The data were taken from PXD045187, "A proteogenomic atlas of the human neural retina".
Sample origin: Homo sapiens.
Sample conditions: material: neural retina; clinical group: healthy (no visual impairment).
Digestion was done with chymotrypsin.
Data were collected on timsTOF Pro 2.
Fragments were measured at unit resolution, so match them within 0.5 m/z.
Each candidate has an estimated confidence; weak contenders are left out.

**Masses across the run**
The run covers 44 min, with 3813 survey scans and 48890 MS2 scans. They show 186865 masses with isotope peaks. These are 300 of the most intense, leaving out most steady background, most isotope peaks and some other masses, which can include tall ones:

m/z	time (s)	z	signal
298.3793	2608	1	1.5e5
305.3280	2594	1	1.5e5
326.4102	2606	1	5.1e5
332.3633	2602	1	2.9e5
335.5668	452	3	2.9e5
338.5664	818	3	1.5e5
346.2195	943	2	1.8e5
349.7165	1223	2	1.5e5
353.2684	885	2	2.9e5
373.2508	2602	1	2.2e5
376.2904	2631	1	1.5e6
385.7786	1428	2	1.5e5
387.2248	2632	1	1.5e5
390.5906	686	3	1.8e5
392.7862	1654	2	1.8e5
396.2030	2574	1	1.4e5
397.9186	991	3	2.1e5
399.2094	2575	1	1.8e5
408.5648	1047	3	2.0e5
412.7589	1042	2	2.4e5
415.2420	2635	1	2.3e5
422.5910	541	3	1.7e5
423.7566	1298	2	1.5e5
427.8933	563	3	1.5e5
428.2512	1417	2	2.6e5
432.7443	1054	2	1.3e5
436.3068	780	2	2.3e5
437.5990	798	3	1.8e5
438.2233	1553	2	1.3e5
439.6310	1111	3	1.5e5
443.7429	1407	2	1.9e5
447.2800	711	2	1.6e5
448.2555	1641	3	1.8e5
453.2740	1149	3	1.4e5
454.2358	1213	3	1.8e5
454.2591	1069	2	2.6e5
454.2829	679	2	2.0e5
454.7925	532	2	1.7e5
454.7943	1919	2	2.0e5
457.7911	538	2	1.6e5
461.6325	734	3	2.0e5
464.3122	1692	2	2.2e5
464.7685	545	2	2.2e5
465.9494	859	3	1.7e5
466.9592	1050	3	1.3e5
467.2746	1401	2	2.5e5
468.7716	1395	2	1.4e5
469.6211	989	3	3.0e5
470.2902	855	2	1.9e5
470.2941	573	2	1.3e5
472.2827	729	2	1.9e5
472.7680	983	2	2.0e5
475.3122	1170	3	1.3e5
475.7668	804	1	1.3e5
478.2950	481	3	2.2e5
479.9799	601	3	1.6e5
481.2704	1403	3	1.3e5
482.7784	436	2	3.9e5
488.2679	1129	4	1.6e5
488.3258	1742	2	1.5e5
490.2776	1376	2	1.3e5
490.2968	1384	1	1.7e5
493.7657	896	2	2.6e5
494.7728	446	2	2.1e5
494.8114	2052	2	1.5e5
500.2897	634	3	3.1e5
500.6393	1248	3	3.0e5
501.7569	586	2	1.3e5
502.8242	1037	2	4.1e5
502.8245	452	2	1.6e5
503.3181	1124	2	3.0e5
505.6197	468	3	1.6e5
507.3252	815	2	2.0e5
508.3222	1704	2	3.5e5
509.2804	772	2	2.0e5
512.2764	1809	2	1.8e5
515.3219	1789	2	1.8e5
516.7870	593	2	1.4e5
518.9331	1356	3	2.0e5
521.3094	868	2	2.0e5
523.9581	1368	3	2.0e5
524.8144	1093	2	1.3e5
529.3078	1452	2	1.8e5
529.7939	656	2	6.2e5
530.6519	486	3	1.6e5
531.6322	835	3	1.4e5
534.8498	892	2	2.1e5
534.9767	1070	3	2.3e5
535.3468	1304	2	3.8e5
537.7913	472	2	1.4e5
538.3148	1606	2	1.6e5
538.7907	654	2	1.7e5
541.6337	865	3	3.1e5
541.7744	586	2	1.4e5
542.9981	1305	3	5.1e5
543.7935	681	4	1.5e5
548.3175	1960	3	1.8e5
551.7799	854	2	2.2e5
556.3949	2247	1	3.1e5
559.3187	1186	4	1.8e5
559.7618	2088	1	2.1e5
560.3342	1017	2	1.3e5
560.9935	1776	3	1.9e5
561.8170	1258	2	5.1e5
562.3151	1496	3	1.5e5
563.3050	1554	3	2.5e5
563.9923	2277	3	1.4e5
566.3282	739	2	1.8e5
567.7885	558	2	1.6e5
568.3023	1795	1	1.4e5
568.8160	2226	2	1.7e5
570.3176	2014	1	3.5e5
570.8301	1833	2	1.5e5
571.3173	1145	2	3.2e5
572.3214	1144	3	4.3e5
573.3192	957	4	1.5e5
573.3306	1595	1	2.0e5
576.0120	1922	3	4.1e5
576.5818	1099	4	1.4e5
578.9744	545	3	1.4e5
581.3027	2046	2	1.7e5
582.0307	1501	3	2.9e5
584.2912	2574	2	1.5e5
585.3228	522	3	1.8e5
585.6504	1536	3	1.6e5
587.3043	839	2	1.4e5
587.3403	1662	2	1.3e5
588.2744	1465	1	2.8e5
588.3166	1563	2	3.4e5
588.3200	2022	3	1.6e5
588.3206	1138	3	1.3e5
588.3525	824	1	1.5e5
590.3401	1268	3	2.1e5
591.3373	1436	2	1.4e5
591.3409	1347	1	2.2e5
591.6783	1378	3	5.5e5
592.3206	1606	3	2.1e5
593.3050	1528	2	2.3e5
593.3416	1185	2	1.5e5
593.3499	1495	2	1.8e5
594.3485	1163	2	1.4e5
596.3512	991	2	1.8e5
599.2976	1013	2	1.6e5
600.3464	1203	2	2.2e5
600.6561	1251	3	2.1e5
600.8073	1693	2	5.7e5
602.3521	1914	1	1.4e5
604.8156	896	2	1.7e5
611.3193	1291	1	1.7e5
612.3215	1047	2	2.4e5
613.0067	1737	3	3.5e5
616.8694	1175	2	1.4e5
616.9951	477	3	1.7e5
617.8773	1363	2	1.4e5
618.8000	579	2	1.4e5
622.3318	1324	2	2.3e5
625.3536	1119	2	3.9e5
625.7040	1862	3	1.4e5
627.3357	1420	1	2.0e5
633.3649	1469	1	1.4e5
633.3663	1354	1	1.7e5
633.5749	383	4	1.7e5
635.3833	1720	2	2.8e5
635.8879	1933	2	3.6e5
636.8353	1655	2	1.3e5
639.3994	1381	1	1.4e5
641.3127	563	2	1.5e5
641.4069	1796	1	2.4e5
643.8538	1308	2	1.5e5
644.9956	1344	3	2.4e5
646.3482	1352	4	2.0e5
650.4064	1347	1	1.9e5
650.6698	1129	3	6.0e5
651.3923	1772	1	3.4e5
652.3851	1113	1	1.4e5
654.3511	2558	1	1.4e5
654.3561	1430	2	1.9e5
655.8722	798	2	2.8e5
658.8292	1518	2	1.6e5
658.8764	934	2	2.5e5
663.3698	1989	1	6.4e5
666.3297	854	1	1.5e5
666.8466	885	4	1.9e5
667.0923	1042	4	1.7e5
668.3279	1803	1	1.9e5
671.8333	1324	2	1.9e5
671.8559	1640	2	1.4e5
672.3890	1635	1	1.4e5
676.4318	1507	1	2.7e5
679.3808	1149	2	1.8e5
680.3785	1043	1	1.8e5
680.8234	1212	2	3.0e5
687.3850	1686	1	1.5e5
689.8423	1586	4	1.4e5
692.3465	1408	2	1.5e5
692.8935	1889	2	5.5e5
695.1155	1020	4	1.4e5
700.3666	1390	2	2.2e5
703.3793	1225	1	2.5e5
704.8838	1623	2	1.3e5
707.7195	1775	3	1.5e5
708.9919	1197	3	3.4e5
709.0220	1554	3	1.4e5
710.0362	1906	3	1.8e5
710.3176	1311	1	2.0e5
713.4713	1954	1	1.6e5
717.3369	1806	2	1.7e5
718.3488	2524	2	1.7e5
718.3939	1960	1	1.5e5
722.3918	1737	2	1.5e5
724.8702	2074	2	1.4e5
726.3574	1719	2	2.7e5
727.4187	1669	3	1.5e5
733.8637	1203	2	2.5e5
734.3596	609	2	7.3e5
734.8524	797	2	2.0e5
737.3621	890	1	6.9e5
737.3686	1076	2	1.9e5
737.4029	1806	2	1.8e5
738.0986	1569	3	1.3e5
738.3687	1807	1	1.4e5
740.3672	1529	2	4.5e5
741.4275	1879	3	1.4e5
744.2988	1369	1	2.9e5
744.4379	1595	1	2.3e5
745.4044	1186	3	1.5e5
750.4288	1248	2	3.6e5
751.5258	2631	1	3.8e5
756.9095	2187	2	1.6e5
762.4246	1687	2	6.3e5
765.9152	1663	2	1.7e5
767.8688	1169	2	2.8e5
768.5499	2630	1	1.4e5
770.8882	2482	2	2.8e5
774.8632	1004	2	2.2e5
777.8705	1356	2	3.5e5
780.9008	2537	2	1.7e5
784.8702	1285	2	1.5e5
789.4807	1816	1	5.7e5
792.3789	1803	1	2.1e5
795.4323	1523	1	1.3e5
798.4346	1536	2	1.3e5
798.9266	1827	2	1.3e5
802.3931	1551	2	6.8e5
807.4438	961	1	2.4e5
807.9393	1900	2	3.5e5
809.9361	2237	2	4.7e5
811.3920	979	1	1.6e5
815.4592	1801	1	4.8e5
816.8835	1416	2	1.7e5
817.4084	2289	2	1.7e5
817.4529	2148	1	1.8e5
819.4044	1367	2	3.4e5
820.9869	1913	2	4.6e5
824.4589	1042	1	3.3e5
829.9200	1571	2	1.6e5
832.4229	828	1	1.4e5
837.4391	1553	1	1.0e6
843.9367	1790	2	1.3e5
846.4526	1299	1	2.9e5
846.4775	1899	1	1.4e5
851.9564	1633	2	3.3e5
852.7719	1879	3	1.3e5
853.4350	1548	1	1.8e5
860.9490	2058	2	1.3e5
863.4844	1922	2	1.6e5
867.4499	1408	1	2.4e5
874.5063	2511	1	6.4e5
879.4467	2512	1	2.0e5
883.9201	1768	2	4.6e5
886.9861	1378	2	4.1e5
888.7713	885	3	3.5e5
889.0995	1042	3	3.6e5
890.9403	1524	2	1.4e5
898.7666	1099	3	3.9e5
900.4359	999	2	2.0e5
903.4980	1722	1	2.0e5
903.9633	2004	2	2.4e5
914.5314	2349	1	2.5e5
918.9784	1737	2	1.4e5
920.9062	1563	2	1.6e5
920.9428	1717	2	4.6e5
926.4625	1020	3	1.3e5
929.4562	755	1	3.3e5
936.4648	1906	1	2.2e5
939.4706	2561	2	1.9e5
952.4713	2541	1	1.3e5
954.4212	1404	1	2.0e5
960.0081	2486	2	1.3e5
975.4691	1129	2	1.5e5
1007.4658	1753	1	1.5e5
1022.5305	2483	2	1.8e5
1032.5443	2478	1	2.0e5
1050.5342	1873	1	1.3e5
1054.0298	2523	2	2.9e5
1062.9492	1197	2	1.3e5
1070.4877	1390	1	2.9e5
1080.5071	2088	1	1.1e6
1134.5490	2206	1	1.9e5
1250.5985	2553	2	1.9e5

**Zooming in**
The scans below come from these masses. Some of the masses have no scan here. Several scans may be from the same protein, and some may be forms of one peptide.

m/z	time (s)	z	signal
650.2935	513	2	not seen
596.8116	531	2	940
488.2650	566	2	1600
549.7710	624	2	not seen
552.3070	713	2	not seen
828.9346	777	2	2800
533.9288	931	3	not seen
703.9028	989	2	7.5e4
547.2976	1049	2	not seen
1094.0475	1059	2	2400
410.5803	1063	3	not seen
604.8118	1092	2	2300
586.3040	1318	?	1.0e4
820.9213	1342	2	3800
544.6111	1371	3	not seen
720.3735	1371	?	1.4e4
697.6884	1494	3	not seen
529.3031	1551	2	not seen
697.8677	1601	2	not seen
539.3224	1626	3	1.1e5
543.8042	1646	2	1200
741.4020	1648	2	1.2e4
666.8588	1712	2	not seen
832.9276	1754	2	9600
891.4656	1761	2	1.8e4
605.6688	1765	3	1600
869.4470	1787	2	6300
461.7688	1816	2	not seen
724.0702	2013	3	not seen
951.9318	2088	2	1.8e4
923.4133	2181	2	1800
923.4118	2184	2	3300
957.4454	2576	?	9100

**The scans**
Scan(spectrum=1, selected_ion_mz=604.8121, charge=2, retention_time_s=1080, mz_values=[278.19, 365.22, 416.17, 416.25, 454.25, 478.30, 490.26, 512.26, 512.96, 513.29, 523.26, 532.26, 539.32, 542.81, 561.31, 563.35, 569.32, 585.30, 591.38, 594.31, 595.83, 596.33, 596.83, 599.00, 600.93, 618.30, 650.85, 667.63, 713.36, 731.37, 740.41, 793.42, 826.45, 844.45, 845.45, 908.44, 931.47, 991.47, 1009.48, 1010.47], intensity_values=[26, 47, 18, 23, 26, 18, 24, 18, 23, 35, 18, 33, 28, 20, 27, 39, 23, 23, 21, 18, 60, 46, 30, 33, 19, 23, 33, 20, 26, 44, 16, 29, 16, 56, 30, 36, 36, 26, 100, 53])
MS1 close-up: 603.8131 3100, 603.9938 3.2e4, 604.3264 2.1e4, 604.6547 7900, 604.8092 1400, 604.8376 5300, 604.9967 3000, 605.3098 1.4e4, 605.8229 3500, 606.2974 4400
Candidates, best first: {"AKTDSDIISKM": "99%"}
Assigned peaks: 278.19: y2; 365.22: y3; 478.30: y4; 591.38: y5; 793.42: y7; 908.44: y8; 1009.48: y9; 569.32: y10(2+); 416.25: b4; 618.30: b6; 731.37: b7; 844.45: b8; 931.47: b9; 991.47: y9-18; 713.36: b7-18; 826.45: b8-18; 595.83: precursor-18(2+); 845.45: b8 iso1; 1010.47: y9 iso1

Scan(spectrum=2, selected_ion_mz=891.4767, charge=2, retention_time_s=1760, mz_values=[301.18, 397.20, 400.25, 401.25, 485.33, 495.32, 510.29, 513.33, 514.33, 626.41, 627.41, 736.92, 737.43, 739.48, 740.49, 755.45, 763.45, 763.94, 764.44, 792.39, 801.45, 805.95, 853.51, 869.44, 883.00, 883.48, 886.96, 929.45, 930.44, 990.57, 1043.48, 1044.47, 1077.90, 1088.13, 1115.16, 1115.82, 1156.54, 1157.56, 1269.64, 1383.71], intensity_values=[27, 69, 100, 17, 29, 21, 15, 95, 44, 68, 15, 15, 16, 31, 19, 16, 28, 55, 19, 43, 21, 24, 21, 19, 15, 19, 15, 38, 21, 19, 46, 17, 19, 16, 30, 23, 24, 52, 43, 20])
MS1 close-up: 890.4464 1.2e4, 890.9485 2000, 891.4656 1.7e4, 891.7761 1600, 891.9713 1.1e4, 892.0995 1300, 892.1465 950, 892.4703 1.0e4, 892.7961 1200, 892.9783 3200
Candidates, best first: {"TAQVIILNHPGQISAGY": "99%"}
Assigned peaks: 397.20: y4; 510.29: y5; 792.39: y8; 929.45: y9; 1043.48: y10; 1156.54: y11; 1269.64: y12; 301.18: b3; 400.25: b4; 513.33: b5; 626.41: b6; 739.48: b7; 853.51: b8; 990.57: b9; 736.92: b14(2+); 495.32: b5-18; 485.33: a5; 401.25: b4 iso1; 514.33: b5 iso1; 627.41: b6 iso1; 740.49: b7 iso1; 930.44: y9 iso1; 1044.47: y10 iso1

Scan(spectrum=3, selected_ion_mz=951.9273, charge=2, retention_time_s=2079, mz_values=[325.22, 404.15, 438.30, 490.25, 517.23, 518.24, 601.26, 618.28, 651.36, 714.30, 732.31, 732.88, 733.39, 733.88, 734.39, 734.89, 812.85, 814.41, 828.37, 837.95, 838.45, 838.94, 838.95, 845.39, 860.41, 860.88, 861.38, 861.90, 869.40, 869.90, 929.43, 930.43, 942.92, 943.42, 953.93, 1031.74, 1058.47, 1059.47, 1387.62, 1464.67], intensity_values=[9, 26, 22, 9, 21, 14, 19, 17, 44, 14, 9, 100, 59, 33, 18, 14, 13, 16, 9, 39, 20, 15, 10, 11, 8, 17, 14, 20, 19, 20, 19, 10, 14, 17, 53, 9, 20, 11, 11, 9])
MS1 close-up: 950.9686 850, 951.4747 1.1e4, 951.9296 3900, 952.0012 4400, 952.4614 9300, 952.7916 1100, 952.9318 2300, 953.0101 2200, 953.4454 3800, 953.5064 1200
Candidates, best first: {"NC(cam)EITNLEDYRESIF": "99%"}
Assigned peaks: 651.36: y5; 814.41: y6; 929.43: y7; 1058.47: y8; 404.15: b3; 517.23: b4; 618.28: b5; 732.31: b6; 845.39: b7; 812.85: b13(2+); 869.40: b14(2+); 601.26: b5-17; 714.30: b6-18; 828.37: b7-17; 942.92: precursor-18(2+); 930.43: y7 iso1; 1059.47: y8 iso1

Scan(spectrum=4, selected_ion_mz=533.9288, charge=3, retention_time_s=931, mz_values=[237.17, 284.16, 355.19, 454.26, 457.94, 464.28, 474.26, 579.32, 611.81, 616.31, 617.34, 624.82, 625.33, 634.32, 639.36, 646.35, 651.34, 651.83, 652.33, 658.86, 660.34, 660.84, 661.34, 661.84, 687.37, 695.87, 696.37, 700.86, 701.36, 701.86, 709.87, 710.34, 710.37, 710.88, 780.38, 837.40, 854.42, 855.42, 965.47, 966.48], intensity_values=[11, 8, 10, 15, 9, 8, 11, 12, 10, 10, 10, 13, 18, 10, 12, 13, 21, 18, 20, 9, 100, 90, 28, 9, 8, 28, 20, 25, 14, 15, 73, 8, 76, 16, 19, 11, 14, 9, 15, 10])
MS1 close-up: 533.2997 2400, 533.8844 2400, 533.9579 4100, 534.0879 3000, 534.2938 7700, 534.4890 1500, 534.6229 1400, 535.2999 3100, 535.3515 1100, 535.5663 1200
Candidates, best first: {"VHGGLDSNGKPADAVY": "99%"}
Assigned peaks: 237.17: b2; 464.28: b5; 579.32: b6; 780.38: b8; 837.40: b9; 965.47: b10; 355.19: b11(3+); 624.82: b13(2+); 660.34: b14(2+); 709.87: b15(2+); 617.34: y6-18; 651.34: b14-18(2+); 700.86: b15-18(2+); 966.48: b10 iso1

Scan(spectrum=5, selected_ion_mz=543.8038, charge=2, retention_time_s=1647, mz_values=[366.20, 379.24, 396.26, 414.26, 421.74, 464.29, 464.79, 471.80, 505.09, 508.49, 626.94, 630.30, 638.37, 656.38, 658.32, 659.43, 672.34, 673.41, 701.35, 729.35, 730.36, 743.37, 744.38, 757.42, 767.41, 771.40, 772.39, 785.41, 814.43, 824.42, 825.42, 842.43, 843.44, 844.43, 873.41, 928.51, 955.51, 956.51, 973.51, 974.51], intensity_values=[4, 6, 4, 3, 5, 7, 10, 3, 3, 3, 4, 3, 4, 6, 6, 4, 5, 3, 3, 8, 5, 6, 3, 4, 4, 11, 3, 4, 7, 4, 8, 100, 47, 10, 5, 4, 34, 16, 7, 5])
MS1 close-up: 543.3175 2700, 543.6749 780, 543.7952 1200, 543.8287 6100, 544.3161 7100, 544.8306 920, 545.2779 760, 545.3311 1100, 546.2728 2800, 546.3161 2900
Candidates, best first: not identified

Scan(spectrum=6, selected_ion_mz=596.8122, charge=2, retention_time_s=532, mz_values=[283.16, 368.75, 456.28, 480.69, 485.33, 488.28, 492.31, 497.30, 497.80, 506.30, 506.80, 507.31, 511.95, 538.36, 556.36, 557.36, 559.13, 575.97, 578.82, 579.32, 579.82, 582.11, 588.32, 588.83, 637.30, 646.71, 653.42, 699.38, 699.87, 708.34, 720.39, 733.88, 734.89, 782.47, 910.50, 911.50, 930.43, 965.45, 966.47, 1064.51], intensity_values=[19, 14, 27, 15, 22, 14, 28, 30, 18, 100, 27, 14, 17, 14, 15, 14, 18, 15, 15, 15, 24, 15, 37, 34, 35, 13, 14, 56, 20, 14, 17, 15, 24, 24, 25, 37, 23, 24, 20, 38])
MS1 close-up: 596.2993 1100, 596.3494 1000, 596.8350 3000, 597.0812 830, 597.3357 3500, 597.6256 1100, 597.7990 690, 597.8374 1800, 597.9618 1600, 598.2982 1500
Candidates, best first: {"KVEKAPQETY": "99%"}
Assigned peaks: 283.16: y2; 637.30: y5; 708.34: y6; 965.45: y8; 1064.51: y9; 485.33: b4; 556.36: b5; 653.42: b6; 910.50: b8; 506.30: b9(2+); 538.36: b5-18

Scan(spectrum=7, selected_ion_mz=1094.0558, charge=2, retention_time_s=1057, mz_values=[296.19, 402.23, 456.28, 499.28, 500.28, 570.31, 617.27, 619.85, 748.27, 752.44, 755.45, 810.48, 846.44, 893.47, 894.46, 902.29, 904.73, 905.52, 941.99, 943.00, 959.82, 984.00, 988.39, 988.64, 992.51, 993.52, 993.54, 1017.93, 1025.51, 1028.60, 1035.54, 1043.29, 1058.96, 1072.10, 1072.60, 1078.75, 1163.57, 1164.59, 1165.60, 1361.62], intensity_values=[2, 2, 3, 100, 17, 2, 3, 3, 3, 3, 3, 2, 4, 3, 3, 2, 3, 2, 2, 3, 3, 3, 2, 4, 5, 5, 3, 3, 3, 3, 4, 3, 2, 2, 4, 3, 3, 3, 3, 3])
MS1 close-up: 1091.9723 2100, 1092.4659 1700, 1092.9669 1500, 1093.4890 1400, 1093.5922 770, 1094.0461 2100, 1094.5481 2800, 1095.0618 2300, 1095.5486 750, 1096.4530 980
Candidates, best first: {"RLPSPTSAPQQPASQAAPPTQG": "90%"}
Assigned peaks: 402.23: y4; 499.28: y5; 570.31: y6; 810.48: b8; 1035.54: b10; 1163.57: b11; 752.44: y8-17; 500.28: y5 iso1

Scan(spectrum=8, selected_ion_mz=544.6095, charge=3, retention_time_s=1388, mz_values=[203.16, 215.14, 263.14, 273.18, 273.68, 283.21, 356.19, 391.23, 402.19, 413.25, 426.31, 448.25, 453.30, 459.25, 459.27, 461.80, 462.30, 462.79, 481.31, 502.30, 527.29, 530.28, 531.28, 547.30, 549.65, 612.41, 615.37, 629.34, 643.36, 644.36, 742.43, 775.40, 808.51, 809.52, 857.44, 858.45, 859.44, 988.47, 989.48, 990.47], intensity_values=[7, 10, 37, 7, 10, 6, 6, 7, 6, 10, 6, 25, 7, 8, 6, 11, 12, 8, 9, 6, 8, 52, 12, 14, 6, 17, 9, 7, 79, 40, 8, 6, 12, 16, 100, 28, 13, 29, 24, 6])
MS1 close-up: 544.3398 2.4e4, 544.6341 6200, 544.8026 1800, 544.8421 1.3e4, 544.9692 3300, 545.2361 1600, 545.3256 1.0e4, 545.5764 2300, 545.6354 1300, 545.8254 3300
Candidates, best first: {"KSGDAAIVDMVPGKPM(ox)": "98%"}
Assigned peaks: 263.14: y2; 391.23: y3; 448.25: y4; 644.36: y6; 775.40: y7; 273.18: b3; 459.25: b5; 530.28: b6; 643.36: b7; 742.43: b8; 857.44: b9; 988.47: b10; 527.29: y5-18; 612.41: b13-18(2+); 502.30: a6; 615.37: a7; 531.28: b6 iso1; 858.45: b9 iso1

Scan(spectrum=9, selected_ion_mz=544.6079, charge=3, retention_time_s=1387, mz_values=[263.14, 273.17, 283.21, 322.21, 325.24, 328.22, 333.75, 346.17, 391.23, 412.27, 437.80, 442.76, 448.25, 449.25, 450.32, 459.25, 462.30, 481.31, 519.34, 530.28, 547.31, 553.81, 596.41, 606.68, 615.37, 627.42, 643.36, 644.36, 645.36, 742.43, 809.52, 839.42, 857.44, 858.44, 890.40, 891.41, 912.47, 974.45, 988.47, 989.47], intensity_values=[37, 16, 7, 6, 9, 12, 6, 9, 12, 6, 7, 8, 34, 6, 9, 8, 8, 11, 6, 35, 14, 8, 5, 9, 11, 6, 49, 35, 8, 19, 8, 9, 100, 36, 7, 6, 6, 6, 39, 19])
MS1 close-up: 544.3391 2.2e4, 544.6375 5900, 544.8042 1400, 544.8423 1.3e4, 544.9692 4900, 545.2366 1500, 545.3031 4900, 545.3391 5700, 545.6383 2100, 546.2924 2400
Same precursor as scan 8 and at about the same time. Shared peaks include that scan's b7, b8, b9, b10, y2, y3, y4 and y6.
Candidates, best first: {"KSGDAAIVDMVPGKPM(ox)": "85%", "KSGDAAIVDMPVGKPM(ox)": "15%"}
These differ by one swap of neighbours.
Assigned peaks for the leading candidate: 263.14: y2; 391.23: y3; 448.25: y4; 644.36: y6; 890.40: y8; 273.17: b3; 459.25: b5; 530.28: b6; 643.36: b7; 322.21: b7(2+); 742.43: b8; 857.44: b9; 988.47: b10; 627.42: y6-17; 839.42: b9-18; 615.37: a7; 449.25: y4 iso1; 645.36: y6 iso1; 858.44: b9 iso1

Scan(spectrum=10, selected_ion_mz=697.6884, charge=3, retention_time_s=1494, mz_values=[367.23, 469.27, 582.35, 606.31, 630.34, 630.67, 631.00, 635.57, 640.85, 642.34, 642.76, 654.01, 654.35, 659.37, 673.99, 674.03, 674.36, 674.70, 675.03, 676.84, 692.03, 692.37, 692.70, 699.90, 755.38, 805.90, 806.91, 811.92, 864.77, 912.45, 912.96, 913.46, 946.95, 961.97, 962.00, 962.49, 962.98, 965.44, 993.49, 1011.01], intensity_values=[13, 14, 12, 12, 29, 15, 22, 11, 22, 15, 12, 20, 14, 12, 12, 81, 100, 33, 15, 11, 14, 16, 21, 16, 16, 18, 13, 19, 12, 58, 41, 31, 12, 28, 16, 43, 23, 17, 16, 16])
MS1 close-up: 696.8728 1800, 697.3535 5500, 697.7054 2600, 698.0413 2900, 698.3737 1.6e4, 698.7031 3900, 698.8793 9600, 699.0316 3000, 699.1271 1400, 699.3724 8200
Candidates, best first: {"APVNVTTEVKSVEMHHEAL": "99%"}
Assigned peaks: 469.27: y4; 606.31: y5; 965.44: y8; 755.38: y13(2+); 805.90: y14(2+); 912.45: y16(2+); 961.97: y17(2+); 1011.01: y18(2+); 674.36: y18(3+); 582.35: b6; 811.92: b15(2+); 692.03: precursor-18(3+)

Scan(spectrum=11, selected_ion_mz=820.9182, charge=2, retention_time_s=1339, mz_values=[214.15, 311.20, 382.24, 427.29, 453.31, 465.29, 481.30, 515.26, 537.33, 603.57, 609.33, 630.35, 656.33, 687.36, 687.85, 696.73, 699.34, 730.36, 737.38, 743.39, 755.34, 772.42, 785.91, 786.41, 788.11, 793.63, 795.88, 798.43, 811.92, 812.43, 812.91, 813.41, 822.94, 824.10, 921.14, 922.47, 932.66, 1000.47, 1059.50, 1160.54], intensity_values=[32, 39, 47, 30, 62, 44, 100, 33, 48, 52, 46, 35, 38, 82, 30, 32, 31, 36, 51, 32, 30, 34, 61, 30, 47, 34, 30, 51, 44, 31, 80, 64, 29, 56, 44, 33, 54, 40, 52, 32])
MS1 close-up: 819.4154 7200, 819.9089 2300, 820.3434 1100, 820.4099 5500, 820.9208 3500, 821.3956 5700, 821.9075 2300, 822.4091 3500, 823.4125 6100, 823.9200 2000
Candidates, best first: {"APVNVTTEVKSVEMH": "99%"}
Assigned peaks: 515.26: y4; 730.36: y6; 1059.50: y9; 1160.54: y10; 630.35: y11(2+); 687.36: y12(2+); 382.24: b4; 481.30: b5; 453.31: a5; 811.92: precursor-18(2+)

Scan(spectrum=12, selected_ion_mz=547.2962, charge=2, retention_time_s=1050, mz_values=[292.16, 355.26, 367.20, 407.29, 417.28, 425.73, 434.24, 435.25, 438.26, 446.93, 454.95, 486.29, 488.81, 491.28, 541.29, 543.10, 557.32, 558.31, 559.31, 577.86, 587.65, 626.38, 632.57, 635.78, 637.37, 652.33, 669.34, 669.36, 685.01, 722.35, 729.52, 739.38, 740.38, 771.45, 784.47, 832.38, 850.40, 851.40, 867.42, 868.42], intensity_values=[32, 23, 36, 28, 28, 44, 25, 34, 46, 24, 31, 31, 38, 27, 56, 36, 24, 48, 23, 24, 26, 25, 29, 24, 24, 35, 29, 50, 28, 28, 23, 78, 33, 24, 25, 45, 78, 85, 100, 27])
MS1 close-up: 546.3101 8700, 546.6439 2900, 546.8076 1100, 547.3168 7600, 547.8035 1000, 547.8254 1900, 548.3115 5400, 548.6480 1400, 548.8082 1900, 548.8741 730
Candidates, best first: {"ILKSSPNATY": "85%"}
Assigned peaks: 652.33: y6; 739.38: y7; 867.42: y8; 434.24: y8(2+); 355.26: b3; 626.38: b6; 722.35: b7-18 or y7-17; 868.42: y8 iso1

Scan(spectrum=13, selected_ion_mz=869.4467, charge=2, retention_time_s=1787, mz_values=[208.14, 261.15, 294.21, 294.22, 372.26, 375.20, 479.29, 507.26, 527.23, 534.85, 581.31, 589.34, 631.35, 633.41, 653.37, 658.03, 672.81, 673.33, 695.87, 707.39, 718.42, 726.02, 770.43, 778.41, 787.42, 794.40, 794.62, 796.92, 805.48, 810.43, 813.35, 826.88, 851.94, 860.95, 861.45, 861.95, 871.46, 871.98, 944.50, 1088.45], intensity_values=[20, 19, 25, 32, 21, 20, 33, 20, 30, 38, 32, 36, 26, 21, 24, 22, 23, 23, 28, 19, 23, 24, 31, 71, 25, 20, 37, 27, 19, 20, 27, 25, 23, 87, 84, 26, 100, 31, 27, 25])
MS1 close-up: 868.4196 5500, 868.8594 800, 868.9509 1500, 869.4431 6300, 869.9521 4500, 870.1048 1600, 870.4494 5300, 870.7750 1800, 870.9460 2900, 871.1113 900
Candidates, best first: {"GFLRDNQLSEVANKF": "90%"}
Assigned peaks: 294.22: y2; 479.29: y4; 707.39: y6; 794.62: y7; 589.34: b5; 944.50: b8; 813.35: b7-18

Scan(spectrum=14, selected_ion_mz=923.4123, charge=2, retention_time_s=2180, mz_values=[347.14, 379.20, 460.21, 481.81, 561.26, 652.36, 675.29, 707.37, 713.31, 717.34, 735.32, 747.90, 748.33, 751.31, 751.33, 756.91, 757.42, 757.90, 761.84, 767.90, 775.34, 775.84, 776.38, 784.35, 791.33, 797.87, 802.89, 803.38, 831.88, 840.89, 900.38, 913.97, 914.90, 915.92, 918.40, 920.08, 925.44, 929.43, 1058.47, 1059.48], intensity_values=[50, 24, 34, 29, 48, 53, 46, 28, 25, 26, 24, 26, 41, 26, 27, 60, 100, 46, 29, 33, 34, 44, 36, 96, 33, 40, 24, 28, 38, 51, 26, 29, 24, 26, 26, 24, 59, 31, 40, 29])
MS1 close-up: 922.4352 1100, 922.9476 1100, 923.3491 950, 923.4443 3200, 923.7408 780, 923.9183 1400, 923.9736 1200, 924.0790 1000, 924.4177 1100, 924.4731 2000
Compared with scan 3, this peptide measures about 57.03 Da lighter. Recurring here: that scan's y7 and y8. Shifted by that mass, divided by the ion's charge: that scan's b3 to 347.14, b4 to 460.21, b5 to 561.26, b6 to 675.29, b13(2+) to 784.35.
Candidates, best first: {"NCEITNLEDYRESIF": "99%"}
Assigned peaks: 929.43: y7; 1058.47: y8; 347.14: b3; 460.21: b4; 561.26: b5; 675.29: b6; 784.35: b13(2+); 840.89: b14(2+); 900.38: b8-17; 1059.48: y8 iso1

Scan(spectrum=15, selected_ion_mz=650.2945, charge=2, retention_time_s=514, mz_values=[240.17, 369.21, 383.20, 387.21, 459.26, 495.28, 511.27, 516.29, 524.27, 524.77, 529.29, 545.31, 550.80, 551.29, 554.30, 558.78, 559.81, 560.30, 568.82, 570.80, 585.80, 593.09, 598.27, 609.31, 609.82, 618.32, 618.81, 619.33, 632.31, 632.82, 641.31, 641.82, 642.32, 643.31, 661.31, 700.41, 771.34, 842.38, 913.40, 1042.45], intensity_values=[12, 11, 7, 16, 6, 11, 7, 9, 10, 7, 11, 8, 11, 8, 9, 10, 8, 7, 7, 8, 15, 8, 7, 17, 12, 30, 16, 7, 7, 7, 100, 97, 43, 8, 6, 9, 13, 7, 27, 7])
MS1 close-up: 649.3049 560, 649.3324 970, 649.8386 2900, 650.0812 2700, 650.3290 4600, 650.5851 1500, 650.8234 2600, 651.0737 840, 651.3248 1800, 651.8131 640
Candidates, best first: {"EKEAAEM(ox)GKGSF": "99%"}
Assigned peaks: 495.28: y5; 642.32: y6; 771.34: y7; 842.38: y8; 913.40: y9; 1042.45: y10; 585.80: y11(2+); 387.21: b3; 529.29: b5; 524.27: b10(2+); 240.17: b2-18; 369.21: b3-18; 511.27: b5-18; 641.31: precursor-18(2+); 643.31: y6 iso1

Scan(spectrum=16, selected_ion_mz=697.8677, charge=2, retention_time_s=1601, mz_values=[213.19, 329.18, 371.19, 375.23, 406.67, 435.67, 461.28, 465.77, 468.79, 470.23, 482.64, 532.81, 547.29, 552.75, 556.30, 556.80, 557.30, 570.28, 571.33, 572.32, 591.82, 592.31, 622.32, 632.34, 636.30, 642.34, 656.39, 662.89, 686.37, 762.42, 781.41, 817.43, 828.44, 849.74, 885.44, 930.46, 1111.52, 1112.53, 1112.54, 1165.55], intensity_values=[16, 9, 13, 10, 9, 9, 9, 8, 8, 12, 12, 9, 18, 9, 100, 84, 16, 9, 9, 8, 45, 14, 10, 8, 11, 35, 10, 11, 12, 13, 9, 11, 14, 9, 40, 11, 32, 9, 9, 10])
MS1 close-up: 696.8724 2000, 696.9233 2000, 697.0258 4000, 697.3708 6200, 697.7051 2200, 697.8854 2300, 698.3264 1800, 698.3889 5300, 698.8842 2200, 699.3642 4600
Candidates, best first: {"VLAPEGSVANKFY": "99%"}
Assigned peaks: 329.18: y2; 571.33: y4; 642.34: y5; 371.19: y6(2+); 828.44: y7; 885.44: y8; 1111.52: y10; 556.30: y10(2+); 591.82: y11(2+); 213.19: b2; 547.29: y10-18(2+); 1165.55: y11-17; 636.30: b7-18; 1112.53: y10 iso1

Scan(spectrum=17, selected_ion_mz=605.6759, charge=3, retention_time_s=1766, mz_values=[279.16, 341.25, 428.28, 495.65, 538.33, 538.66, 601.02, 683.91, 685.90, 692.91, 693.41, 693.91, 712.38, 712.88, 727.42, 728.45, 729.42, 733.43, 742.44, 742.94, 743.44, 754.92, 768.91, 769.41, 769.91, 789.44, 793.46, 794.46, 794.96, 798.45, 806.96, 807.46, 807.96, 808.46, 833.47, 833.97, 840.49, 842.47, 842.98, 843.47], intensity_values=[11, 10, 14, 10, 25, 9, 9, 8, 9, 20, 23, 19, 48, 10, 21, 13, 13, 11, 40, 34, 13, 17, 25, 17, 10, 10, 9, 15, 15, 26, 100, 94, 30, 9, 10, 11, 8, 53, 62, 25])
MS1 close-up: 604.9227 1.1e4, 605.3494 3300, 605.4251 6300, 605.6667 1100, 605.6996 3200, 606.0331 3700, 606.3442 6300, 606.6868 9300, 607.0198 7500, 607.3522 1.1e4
Candidates, best first: {"LNLSGNKIKDLSTVEAL": "99%"}
Assigned peaks: 794.46: y15(2+); 341.25: b3; 428.28: b4; 727.42: b7; 840.49: b8; 692.91: b13(2+); 742.44: b14(2+); 806.96: b15(2+); 842.47: b16(2+)

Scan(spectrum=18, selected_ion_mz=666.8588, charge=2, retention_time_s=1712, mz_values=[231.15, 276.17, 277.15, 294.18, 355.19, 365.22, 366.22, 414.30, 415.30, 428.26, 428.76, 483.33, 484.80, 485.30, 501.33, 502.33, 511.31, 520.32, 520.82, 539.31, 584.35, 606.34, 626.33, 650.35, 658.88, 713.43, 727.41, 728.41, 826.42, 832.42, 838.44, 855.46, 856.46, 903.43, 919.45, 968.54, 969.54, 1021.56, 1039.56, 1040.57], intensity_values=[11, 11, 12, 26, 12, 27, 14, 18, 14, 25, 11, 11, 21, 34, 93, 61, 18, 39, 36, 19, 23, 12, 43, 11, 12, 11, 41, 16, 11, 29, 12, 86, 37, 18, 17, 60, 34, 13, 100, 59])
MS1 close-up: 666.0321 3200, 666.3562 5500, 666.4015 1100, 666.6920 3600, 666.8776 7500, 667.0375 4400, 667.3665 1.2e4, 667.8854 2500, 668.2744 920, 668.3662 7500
Candidates, best first: {"KTLASPEQLAQF": "99%"}
Assigned peaks: 294.18: y2; 365.22: y3; 606.34: y5; 832.42: y7; 919.45: y8; 414.30: b4; 501.33: b5; 727.41: b7; 855.46: b8; 428.26: b8(2+); 968.54: b9; 484.80: b9(2+); 1039.56: b10; 520.32: b10(2+); 584.35: b11(2+); 276.17: y2-18; 277.15: y2-17; 483.33: b5-18; 838.44: b8-17; 1021.56: b10-18; 728.41: b7 iso1; 856.46: b8 iso1; 969.54: b9 iso1; 1040.57: b10 iso1

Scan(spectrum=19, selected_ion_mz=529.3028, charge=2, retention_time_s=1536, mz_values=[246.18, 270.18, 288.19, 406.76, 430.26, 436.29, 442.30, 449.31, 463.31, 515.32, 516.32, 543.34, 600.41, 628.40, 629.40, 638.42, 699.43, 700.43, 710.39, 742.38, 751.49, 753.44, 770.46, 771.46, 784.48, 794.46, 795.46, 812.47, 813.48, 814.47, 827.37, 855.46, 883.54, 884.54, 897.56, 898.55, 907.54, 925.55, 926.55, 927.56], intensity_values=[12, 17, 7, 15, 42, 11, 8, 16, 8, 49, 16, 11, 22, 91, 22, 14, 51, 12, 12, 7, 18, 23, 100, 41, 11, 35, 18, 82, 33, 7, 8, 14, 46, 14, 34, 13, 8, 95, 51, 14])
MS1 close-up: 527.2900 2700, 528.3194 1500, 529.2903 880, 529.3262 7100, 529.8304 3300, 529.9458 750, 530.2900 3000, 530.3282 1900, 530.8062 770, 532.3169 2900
Candidates, best first: {"SSLARLPSLN": "99%"}
Assigned peaks: 246.18: y2; 430.26: y4; 543.34: y5; 699.43: y6; 770.46: y7; 883.54: y8; 442.30: y8(2+); 288.19: b3; 515.32: b5; 628.40: b6; 812.47: b8; 406.76: b8(2+); 925.55: b9; 463.31: b9(2+); 753.44: y7-17; 270.18: b3-18; 794.46: b8-18; 907.54: b9-18; 600.41: a6; 784.48: a8; 516.32: b5 iso1; 629.40: b6 iso1; 700.43: y6 iso1; 771.46: y7 iso1; 813.48: b8 iso1; 884.54: y8 iso1; 926.55: b9 iso1

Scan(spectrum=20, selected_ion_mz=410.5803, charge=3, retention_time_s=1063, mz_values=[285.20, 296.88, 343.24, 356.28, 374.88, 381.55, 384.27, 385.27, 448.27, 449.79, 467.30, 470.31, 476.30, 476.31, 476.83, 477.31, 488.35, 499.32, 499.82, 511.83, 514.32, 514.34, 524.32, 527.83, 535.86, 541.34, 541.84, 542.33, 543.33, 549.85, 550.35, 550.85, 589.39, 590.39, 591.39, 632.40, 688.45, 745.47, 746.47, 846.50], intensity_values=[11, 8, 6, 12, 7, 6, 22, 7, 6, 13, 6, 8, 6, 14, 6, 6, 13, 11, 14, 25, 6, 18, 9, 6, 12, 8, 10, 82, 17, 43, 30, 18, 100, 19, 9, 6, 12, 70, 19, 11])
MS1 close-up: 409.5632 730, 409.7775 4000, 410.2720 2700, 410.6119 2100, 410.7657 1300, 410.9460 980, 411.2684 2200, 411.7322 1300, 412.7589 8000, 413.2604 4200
Candidates, best first: {"RQVTGVTRVTI": "99%"}
Assigned peaks: 488.35: y4; 589.39: y5; 688.45: y6; 745.47: y7; 846.50: y8; 285.20: b2; 384.27: b3; 542.33: b5; 449.79: b8(2+); 499.32: b9(2+); 549.85: b10(2+); 470.31: y4-18; 467.30: b4-18; 524.32: b5-18; 356.28: a3; 385.27: b3 iso1; 543.33: b5 iso1; 590.39: y5 iso1; 746.47: y7 iso1

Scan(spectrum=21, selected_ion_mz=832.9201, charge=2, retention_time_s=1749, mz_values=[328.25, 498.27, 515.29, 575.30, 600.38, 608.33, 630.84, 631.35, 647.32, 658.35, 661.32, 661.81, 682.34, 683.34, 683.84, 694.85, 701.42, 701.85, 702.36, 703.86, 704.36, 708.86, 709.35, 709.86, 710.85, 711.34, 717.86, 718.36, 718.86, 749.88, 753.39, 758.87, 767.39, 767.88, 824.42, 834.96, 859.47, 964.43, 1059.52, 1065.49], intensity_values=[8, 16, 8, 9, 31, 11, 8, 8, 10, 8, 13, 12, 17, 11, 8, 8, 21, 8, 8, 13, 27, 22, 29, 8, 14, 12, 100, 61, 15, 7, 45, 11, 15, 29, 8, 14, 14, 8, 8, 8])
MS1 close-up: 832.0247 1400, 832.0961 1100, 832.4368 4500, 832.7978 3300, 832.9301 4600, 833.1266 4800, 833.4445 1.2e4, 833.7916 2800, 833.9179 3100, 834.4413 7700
Candidates, best first: {"IKNMITGTSQADCAVL": "99%"}
Assigned peaks: 964.43: y10; 1065.49: y11; 600.38: b5; 701.42: b6; 859.47: b8; 630.84: b12(2+); 682.34: b13(2+); 717.86: b14(2+); 328.25: a3; 767.39: b15(2+) or y15-18(2+)

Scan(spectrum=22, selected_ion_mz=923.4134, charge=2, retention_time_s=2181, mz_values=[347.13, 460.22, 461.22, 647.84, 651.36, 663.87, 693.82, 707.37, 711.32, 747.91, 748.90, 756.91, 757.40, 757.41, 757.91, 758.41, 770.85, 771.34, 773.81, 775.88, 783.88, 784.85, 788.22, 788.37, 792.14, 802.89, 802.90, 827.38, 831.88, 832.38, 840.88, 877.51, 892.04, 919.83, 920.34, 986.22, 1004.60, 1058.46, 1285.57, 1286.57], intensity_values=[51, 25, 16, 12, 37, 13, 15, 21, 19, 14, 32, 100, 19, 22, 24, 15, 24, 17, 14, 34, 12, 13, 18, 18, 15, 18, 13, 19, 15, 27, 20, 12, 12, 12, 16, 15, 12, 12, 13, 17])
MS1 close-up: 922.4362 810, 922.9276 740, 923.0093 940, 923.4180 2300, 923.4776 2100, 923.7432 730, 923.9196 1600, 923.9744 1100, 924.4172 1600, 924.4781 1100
The same precursor as scan 14 and at about the same time. The peaks in common include scan 14's b3, b4, b14(2+) and y8.
Candidates, best first: {"NCEITNLEDYRESIF": "99%"}
Assigned peaks: 651.36: y5; 1058.46: y8; 1285.57: y10; 693.82: y11(2+); 347.13: b3; 460.22: b4; 788.37: b7; 840.88: b14(2+); 771.34: b7-17

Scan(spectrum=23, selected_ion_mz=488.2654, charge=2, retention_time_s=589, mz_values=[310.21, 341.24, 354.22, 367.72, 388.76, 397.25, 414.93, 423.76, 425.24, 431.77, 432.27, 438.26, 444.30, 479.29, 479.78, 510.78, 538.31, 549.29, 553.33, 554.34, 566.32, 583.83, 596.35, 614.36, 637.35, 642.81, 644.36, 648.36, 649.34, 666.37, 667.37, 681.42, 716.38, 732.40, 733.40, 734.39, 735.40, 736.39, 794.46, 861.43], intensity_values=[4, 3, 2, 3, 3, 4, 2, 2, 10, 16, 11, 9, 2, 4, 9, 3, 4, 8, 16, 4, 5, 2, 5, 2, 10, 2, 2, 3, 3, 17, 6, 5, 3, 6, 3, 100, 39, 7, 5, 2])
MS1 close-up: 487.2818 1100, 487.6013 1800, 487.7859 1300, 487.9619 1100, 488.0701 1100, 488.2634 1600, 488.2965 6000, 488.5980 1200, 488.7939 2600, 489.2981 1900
Candidates, best first: {"QLAPQQPPP": "85%"}
Assigned peaks: 310.21: y3; 438.26: y4; 566.32: y5; 734.39: y7; 538.31: b5; 666.37: b6; 549.29: y5-17; 716.38: y7-18; 648.36: b6-18; 479.29: precursor-18(2+); 667.37: b6 iso1; 735.40: y7 iso1

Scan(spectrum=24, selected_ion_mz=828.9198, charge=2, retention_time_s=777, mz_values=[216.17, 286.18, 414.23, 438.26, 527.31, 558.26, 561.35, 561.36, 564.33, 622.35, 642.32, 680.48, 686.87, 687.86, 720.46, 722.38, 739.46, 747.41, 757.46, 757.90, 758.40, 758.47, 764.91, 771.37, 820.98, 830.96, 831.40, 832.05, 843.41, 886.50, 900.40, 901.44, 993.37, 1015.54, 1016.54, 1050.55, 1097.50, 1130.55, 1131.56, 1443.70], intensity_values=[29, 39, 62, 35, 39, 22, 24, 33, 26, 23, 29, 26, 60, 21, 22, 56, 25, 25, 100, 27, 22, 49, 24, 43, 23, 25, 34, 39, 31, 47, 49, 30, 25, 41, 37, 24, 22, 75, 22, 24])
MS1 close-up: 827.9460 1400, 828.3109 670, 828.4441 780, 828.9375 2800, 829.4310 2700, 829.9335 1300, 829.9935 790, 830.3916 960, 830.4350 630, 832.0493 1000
Candidates, best first: {"AAAAEIDEEPVSKAKQ": "99%"}
Assigned peaks: 561.36: y5; 757.46: y7; 886.50: y8; 1015.54: y9; 1130.55: y10; 622.35: y11(2+); 686.87: y12(2+); 1443.70: y13; 722.38: y13(2+); 757.90: y14(2+); 414.23: b5; 527.31: b6; 642.32: b7; 771.37: b8; 900.40: b9; 739.46: y7-18; 901.44: b9 iso1; 1131.56: y10 iso1

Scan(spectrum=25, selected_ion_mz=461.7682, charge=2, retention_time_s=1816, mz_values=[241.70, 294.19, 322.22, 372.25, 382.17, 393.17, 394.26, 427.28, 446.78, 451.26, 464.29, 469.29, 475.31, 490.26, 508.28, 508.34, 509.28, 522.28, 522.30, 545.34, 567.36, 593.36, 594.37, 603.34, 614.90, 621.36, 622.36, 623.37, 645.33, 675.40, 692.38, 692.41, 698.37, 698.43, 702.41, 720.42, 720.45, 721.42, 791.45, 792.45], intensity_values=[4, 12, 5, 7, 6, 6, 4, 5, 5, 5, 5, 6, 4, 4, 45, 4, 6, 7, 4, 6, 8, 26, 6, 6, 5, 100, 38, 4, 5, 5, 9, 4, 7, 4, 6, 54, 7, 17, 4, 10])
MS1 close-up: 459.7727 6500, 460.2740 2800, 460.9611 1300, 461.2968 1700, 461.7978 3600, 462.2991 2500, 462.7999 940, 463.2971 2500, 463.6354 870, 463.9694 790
Candidates, best first: {"GHVVDIVAL": "90%"}
Assigned peaks: 294.19: b3; 393.17: b4; 508.28: b5; 621.36: b6; 720.42: b7; 791.45: b8; 490.26: b5-18; 603.34: b6-18; 702.41: b7-18; 593.36: a6; 692.38: a7; 622.36: b6 iso1

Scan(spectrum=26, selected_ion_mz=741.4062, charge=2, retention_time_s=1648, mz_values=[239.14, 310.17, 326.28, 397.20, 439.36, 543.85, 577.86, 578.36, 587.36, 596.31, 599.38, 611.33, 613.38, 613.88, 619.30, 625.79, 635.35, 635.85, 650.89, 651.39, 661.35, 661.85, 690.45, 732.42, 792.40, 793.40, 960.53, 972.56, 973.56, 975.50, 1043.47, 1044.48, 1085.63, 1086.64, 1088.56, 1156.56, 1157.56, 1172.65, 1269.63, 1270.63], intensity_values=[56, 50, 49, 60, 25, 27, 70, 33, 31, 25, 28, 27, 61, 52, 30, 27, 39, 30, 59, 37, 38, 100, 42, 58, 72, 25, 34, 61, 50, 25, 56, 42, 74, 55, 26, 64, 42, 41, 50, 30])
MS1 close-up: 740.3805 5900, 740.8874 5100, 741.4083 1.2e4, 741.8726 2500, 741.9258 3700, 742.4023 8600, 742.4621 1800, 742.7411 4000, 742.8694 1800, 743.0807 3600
Relative to scan 2, the neutral mass is about 300.14 Da lighter. Recurring here: that scan's y4, y8, y10, y11 and y12. Shifted by that mass: that scan's b6 to 326.28 (b3 here), b7 to 439.36 (b4 here), b9 to 690.45 (b6 here).
Candidates, best first: {"VIILNHPGQISAGY": "99%"}
Assigned peaks: 239.14: y2; 310.17: y3; 397.20: y4; 792.40: y8; 1043.47: y10; 1156.56: y11; 1269.63: y12; 635.35: y12(2+); 326.28: b3; 439.36: b4; 690.45: b6; 972.56: b9; 1085.63: b10; 1172.65: b11; 650.89: b13(2+); 732.42: precursor-18(2+); 793.40: y8 iso1; 1044.48: y10 iso1; 1086.64: b10 iso1; 1157.56: y11 iso1; 1270.63: y12 iso1

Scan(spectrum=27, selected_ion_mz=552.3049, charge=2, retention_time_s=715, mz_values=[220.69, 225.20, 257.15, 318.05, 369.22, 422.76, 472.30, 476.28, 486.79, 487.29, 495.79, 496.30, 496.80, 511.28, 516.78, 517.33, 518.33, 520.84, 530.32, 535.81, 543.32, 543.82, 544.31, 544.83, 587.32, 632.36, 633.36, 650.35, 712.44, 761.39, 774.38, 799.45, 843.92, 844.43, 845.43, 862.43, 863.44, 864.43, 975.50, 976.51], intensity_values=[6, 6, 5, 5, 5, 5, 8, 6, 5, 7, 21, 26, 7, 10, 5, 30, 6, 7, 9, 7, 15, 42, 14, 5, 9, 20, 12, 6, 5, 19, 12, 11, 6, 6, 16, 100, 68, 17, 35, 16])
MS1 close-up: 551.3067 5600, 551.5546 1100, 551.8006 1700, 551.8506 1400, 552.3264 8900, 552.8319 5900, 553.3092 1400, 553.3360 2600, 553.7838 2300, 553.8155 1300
Candidates, best first: {"KLTEDTRQL": "99%"}
Assigned peaks: 517.33: y4; 632.36: y5; 761.39: y6; 862.43: y7; 975.50: y8; 472.30: b4; 587.32: b5; 486.79: b8(2+); 845.43: y7-17; 225.20: b2-17; 543.32: precursor-18(2+); 518.33: y4 iso1; 863.44: y7 iso1; 976.51: y8 iso1

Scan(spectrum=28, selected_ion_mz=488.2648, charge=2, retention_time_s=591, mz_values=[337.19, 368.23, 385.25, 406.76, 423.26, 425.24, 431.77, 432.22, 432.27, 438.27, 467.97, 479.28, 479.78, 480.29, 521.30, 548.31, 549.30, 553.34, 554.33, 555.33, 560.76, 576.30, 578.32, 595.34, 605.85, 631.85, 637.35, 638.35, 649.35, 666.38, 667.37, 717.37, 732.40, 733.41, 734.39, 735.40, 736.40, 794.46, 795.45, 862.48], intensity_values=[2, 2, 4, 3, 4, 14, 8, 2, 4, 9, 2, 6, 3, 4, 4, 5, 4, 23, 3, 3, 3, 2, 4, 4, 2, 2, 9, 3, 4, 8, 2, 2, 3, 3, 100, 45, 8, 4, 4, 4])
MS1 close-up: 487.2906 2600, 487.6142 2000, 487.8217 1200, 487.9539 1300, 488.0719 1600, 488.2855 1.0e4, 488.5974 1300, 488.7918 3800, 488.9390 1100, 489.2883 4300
Candidates, best first: {"LQQKPAQY": "90%"}
Assigned peaks: 734.39: y6; 862.48: y7; 431.77: y7(2+); 595.34: b5; 666.38: b6; 794.46: b7; 717.37: y6-17; 578.32: b5-17; 649.35: b6-17; 667.37: b6 iso1; 735.40: y6 iso1

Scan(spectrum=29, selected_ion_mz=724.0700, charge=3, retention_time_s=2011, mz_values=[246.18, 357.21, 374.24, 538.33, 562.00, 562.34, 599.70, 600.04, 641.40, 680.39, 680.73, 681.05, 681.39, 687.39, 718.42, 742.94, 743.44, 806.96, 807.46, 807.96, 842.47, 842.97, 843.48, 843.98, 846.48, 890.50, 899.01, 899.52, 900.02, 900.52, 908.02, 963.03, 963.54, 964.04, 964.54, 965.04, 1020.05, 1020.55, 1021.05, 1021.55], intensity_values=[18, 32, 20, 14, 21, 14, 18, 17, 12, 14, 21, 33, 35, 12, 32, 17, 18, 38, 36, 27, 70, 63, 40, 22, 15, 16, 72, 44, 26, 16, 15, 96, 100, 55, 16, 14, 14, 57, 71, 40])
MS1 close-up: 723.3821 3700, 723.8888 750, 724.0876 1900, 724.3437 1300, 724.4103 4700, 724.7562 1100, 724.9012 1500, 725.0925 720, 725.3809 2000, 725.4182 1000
Candidates, best first: {"LNLSGNKIKDLSTVEALQNL": "90%"}
Assigned peaks: 246.18: y2; 374.24: y3; 687.39: y6; 806.96: b15(2+); 538.33: b15(3+); 842.47: b16(2+); 562.34: b16(3+); 899.01: b17(2+); 600.04: b17(3+); 963.54: b18(2+); 1020.55: b19(2+); 680.39: b19(3+) or y19-18(3+); 890.50: b17-17(2+) or b17-18(2+); 718.42: precursor-18(3+)

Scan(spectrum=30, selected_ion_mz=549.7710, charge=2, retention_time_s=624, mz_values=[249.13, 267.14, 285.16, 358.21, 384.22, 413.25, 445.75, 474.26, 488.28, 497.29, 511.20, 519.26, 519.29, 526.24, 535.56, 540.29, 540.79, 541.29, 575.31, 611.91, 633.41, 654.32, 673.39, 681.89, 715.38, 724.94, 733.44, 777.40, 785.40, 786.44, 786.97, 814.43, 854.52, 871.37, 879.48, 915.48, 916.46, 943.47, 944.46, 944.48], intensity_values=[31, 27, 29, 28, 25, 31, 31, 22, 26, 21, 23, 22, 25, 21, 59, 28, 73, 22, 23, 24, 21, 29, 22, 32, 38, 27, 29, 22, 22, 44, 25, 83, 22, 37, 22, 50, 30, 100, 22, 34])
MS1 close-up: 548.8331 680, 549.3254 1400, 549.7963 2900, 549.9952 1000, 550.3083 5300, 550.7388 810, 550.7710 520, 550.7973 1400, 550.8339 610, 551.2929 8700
Candidates, best first: no reliable match

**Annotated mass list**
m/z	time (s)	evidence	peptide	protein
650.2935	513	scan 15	EKEAAEM(ox)GKGSF	EEF1A1 (or a close relative)
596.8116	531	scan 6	KVEKAPQETY	PSMC1
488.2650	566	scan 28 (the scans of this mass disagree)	LQQKPAQY	-
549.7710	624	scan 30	unknown	-
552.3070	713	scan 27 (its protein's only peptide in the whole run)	KLTEDTRQL	LSM7 (rests on one peptide)
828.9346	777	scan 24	AAAAEIDEEPVSKAKQ	NACA
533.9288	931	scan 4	VHGGLDSNGKPADAVY	G3BP1
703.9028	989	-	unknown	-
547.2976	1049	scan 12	ILKSSPNATY	NACA
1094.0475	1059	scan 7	RLPSPTSAPQQPASQAAPPTQG	-
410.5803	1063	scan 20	RQVTGVTRVTI	NACA
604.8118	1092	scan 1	AKTDSDIISKM	SNRPB2
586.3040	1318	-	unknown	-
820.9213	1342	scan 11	APVNVTTEVKSVEMH	EEF1A1 (or a close relative)
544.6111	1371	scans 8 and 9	KSGDAAIVDMVPGKPM(ox)	EEF1A1 (or a close relative)
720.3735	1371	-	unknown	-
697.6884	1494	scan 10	APVNVTTEVKSVEMHHEAL	EEF1A1 (or a close relative)
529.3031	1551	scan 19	SSLARLPSLN	ANP32E
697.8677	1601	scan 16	VLAPEGSVANKFY	G3BP1
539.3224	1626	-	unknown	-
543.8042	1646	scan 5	unknown	-
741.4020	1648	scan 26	VIILNHPGQISAGY	EEF1A1 (or a close relative)
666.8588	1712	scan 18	KTLASPEQLAQF	TSC22D1
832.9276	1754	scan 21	IKNMITGTSQADCAVL	EEF1A1 (or a close relative)
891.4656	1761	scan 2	TAQVIILNHPGQISAGY	EEF1A1 (or a close relative)
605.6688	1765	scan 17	LNLSGNKIKDLSTVEAL	ANP32E
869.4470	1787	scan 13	GFLRDNQLSEVANKF	NOLC1
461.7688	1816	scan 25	GHVVDIVAL	SNRPB2
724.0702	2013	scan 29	LNLSGNKIKDLSTVEALQNL	ANP32E
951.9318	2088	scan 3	NC(cam)EITNLEDYRESIF	ANP32E
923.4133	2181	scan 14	NCEITNLEDYRESIF	ANP32E
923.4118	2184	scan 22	NCEITNLEDYRESIF	ANP32E
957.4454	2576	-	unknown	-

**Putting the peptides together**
- Scans 1 and 25: 2 peptides of U2 small nuclear ribonucleoprotein B'' (SNRPB2, P08579). These scans cover residues 35-43 and 84-94 of its 225 residues.
- Scans 2, 8, 9, 10, 11, 15, 21 and 26: 7 peptides of Elongation factor 1-alpha 1 (EEF1A1, P68104). These scans cover residues 43-54, 99-114, 281-299, 341-357 and 395-410 of its 462 residues. Each could also come from a close relative.
- Scans 3, 14, 17, 19, 22 and 29: 4 peptides of Acidic leucine-rich nuclear phosphoprotein 32 family member E (ANP32E, Q9BTT0). These scans cover residues 55-64, 93-112 and 122-136 of its 268 residues.
- Scans 4 and 16: 2 peptides of Ras GTPase-activating protein-binding protein 1 (G3BP1, Q13283). These scans cover residues 41-56 and 113-125 of its 466 residues.
- Scans 12, 20 and 24: 3 peptides of Nascent polypeptide-associated complex subunit alpha, muscle-specific form (NACA, E9PAV3). These scans cover residues 414-423, 1917-1932 and 1949-1959 of its 2078 residues.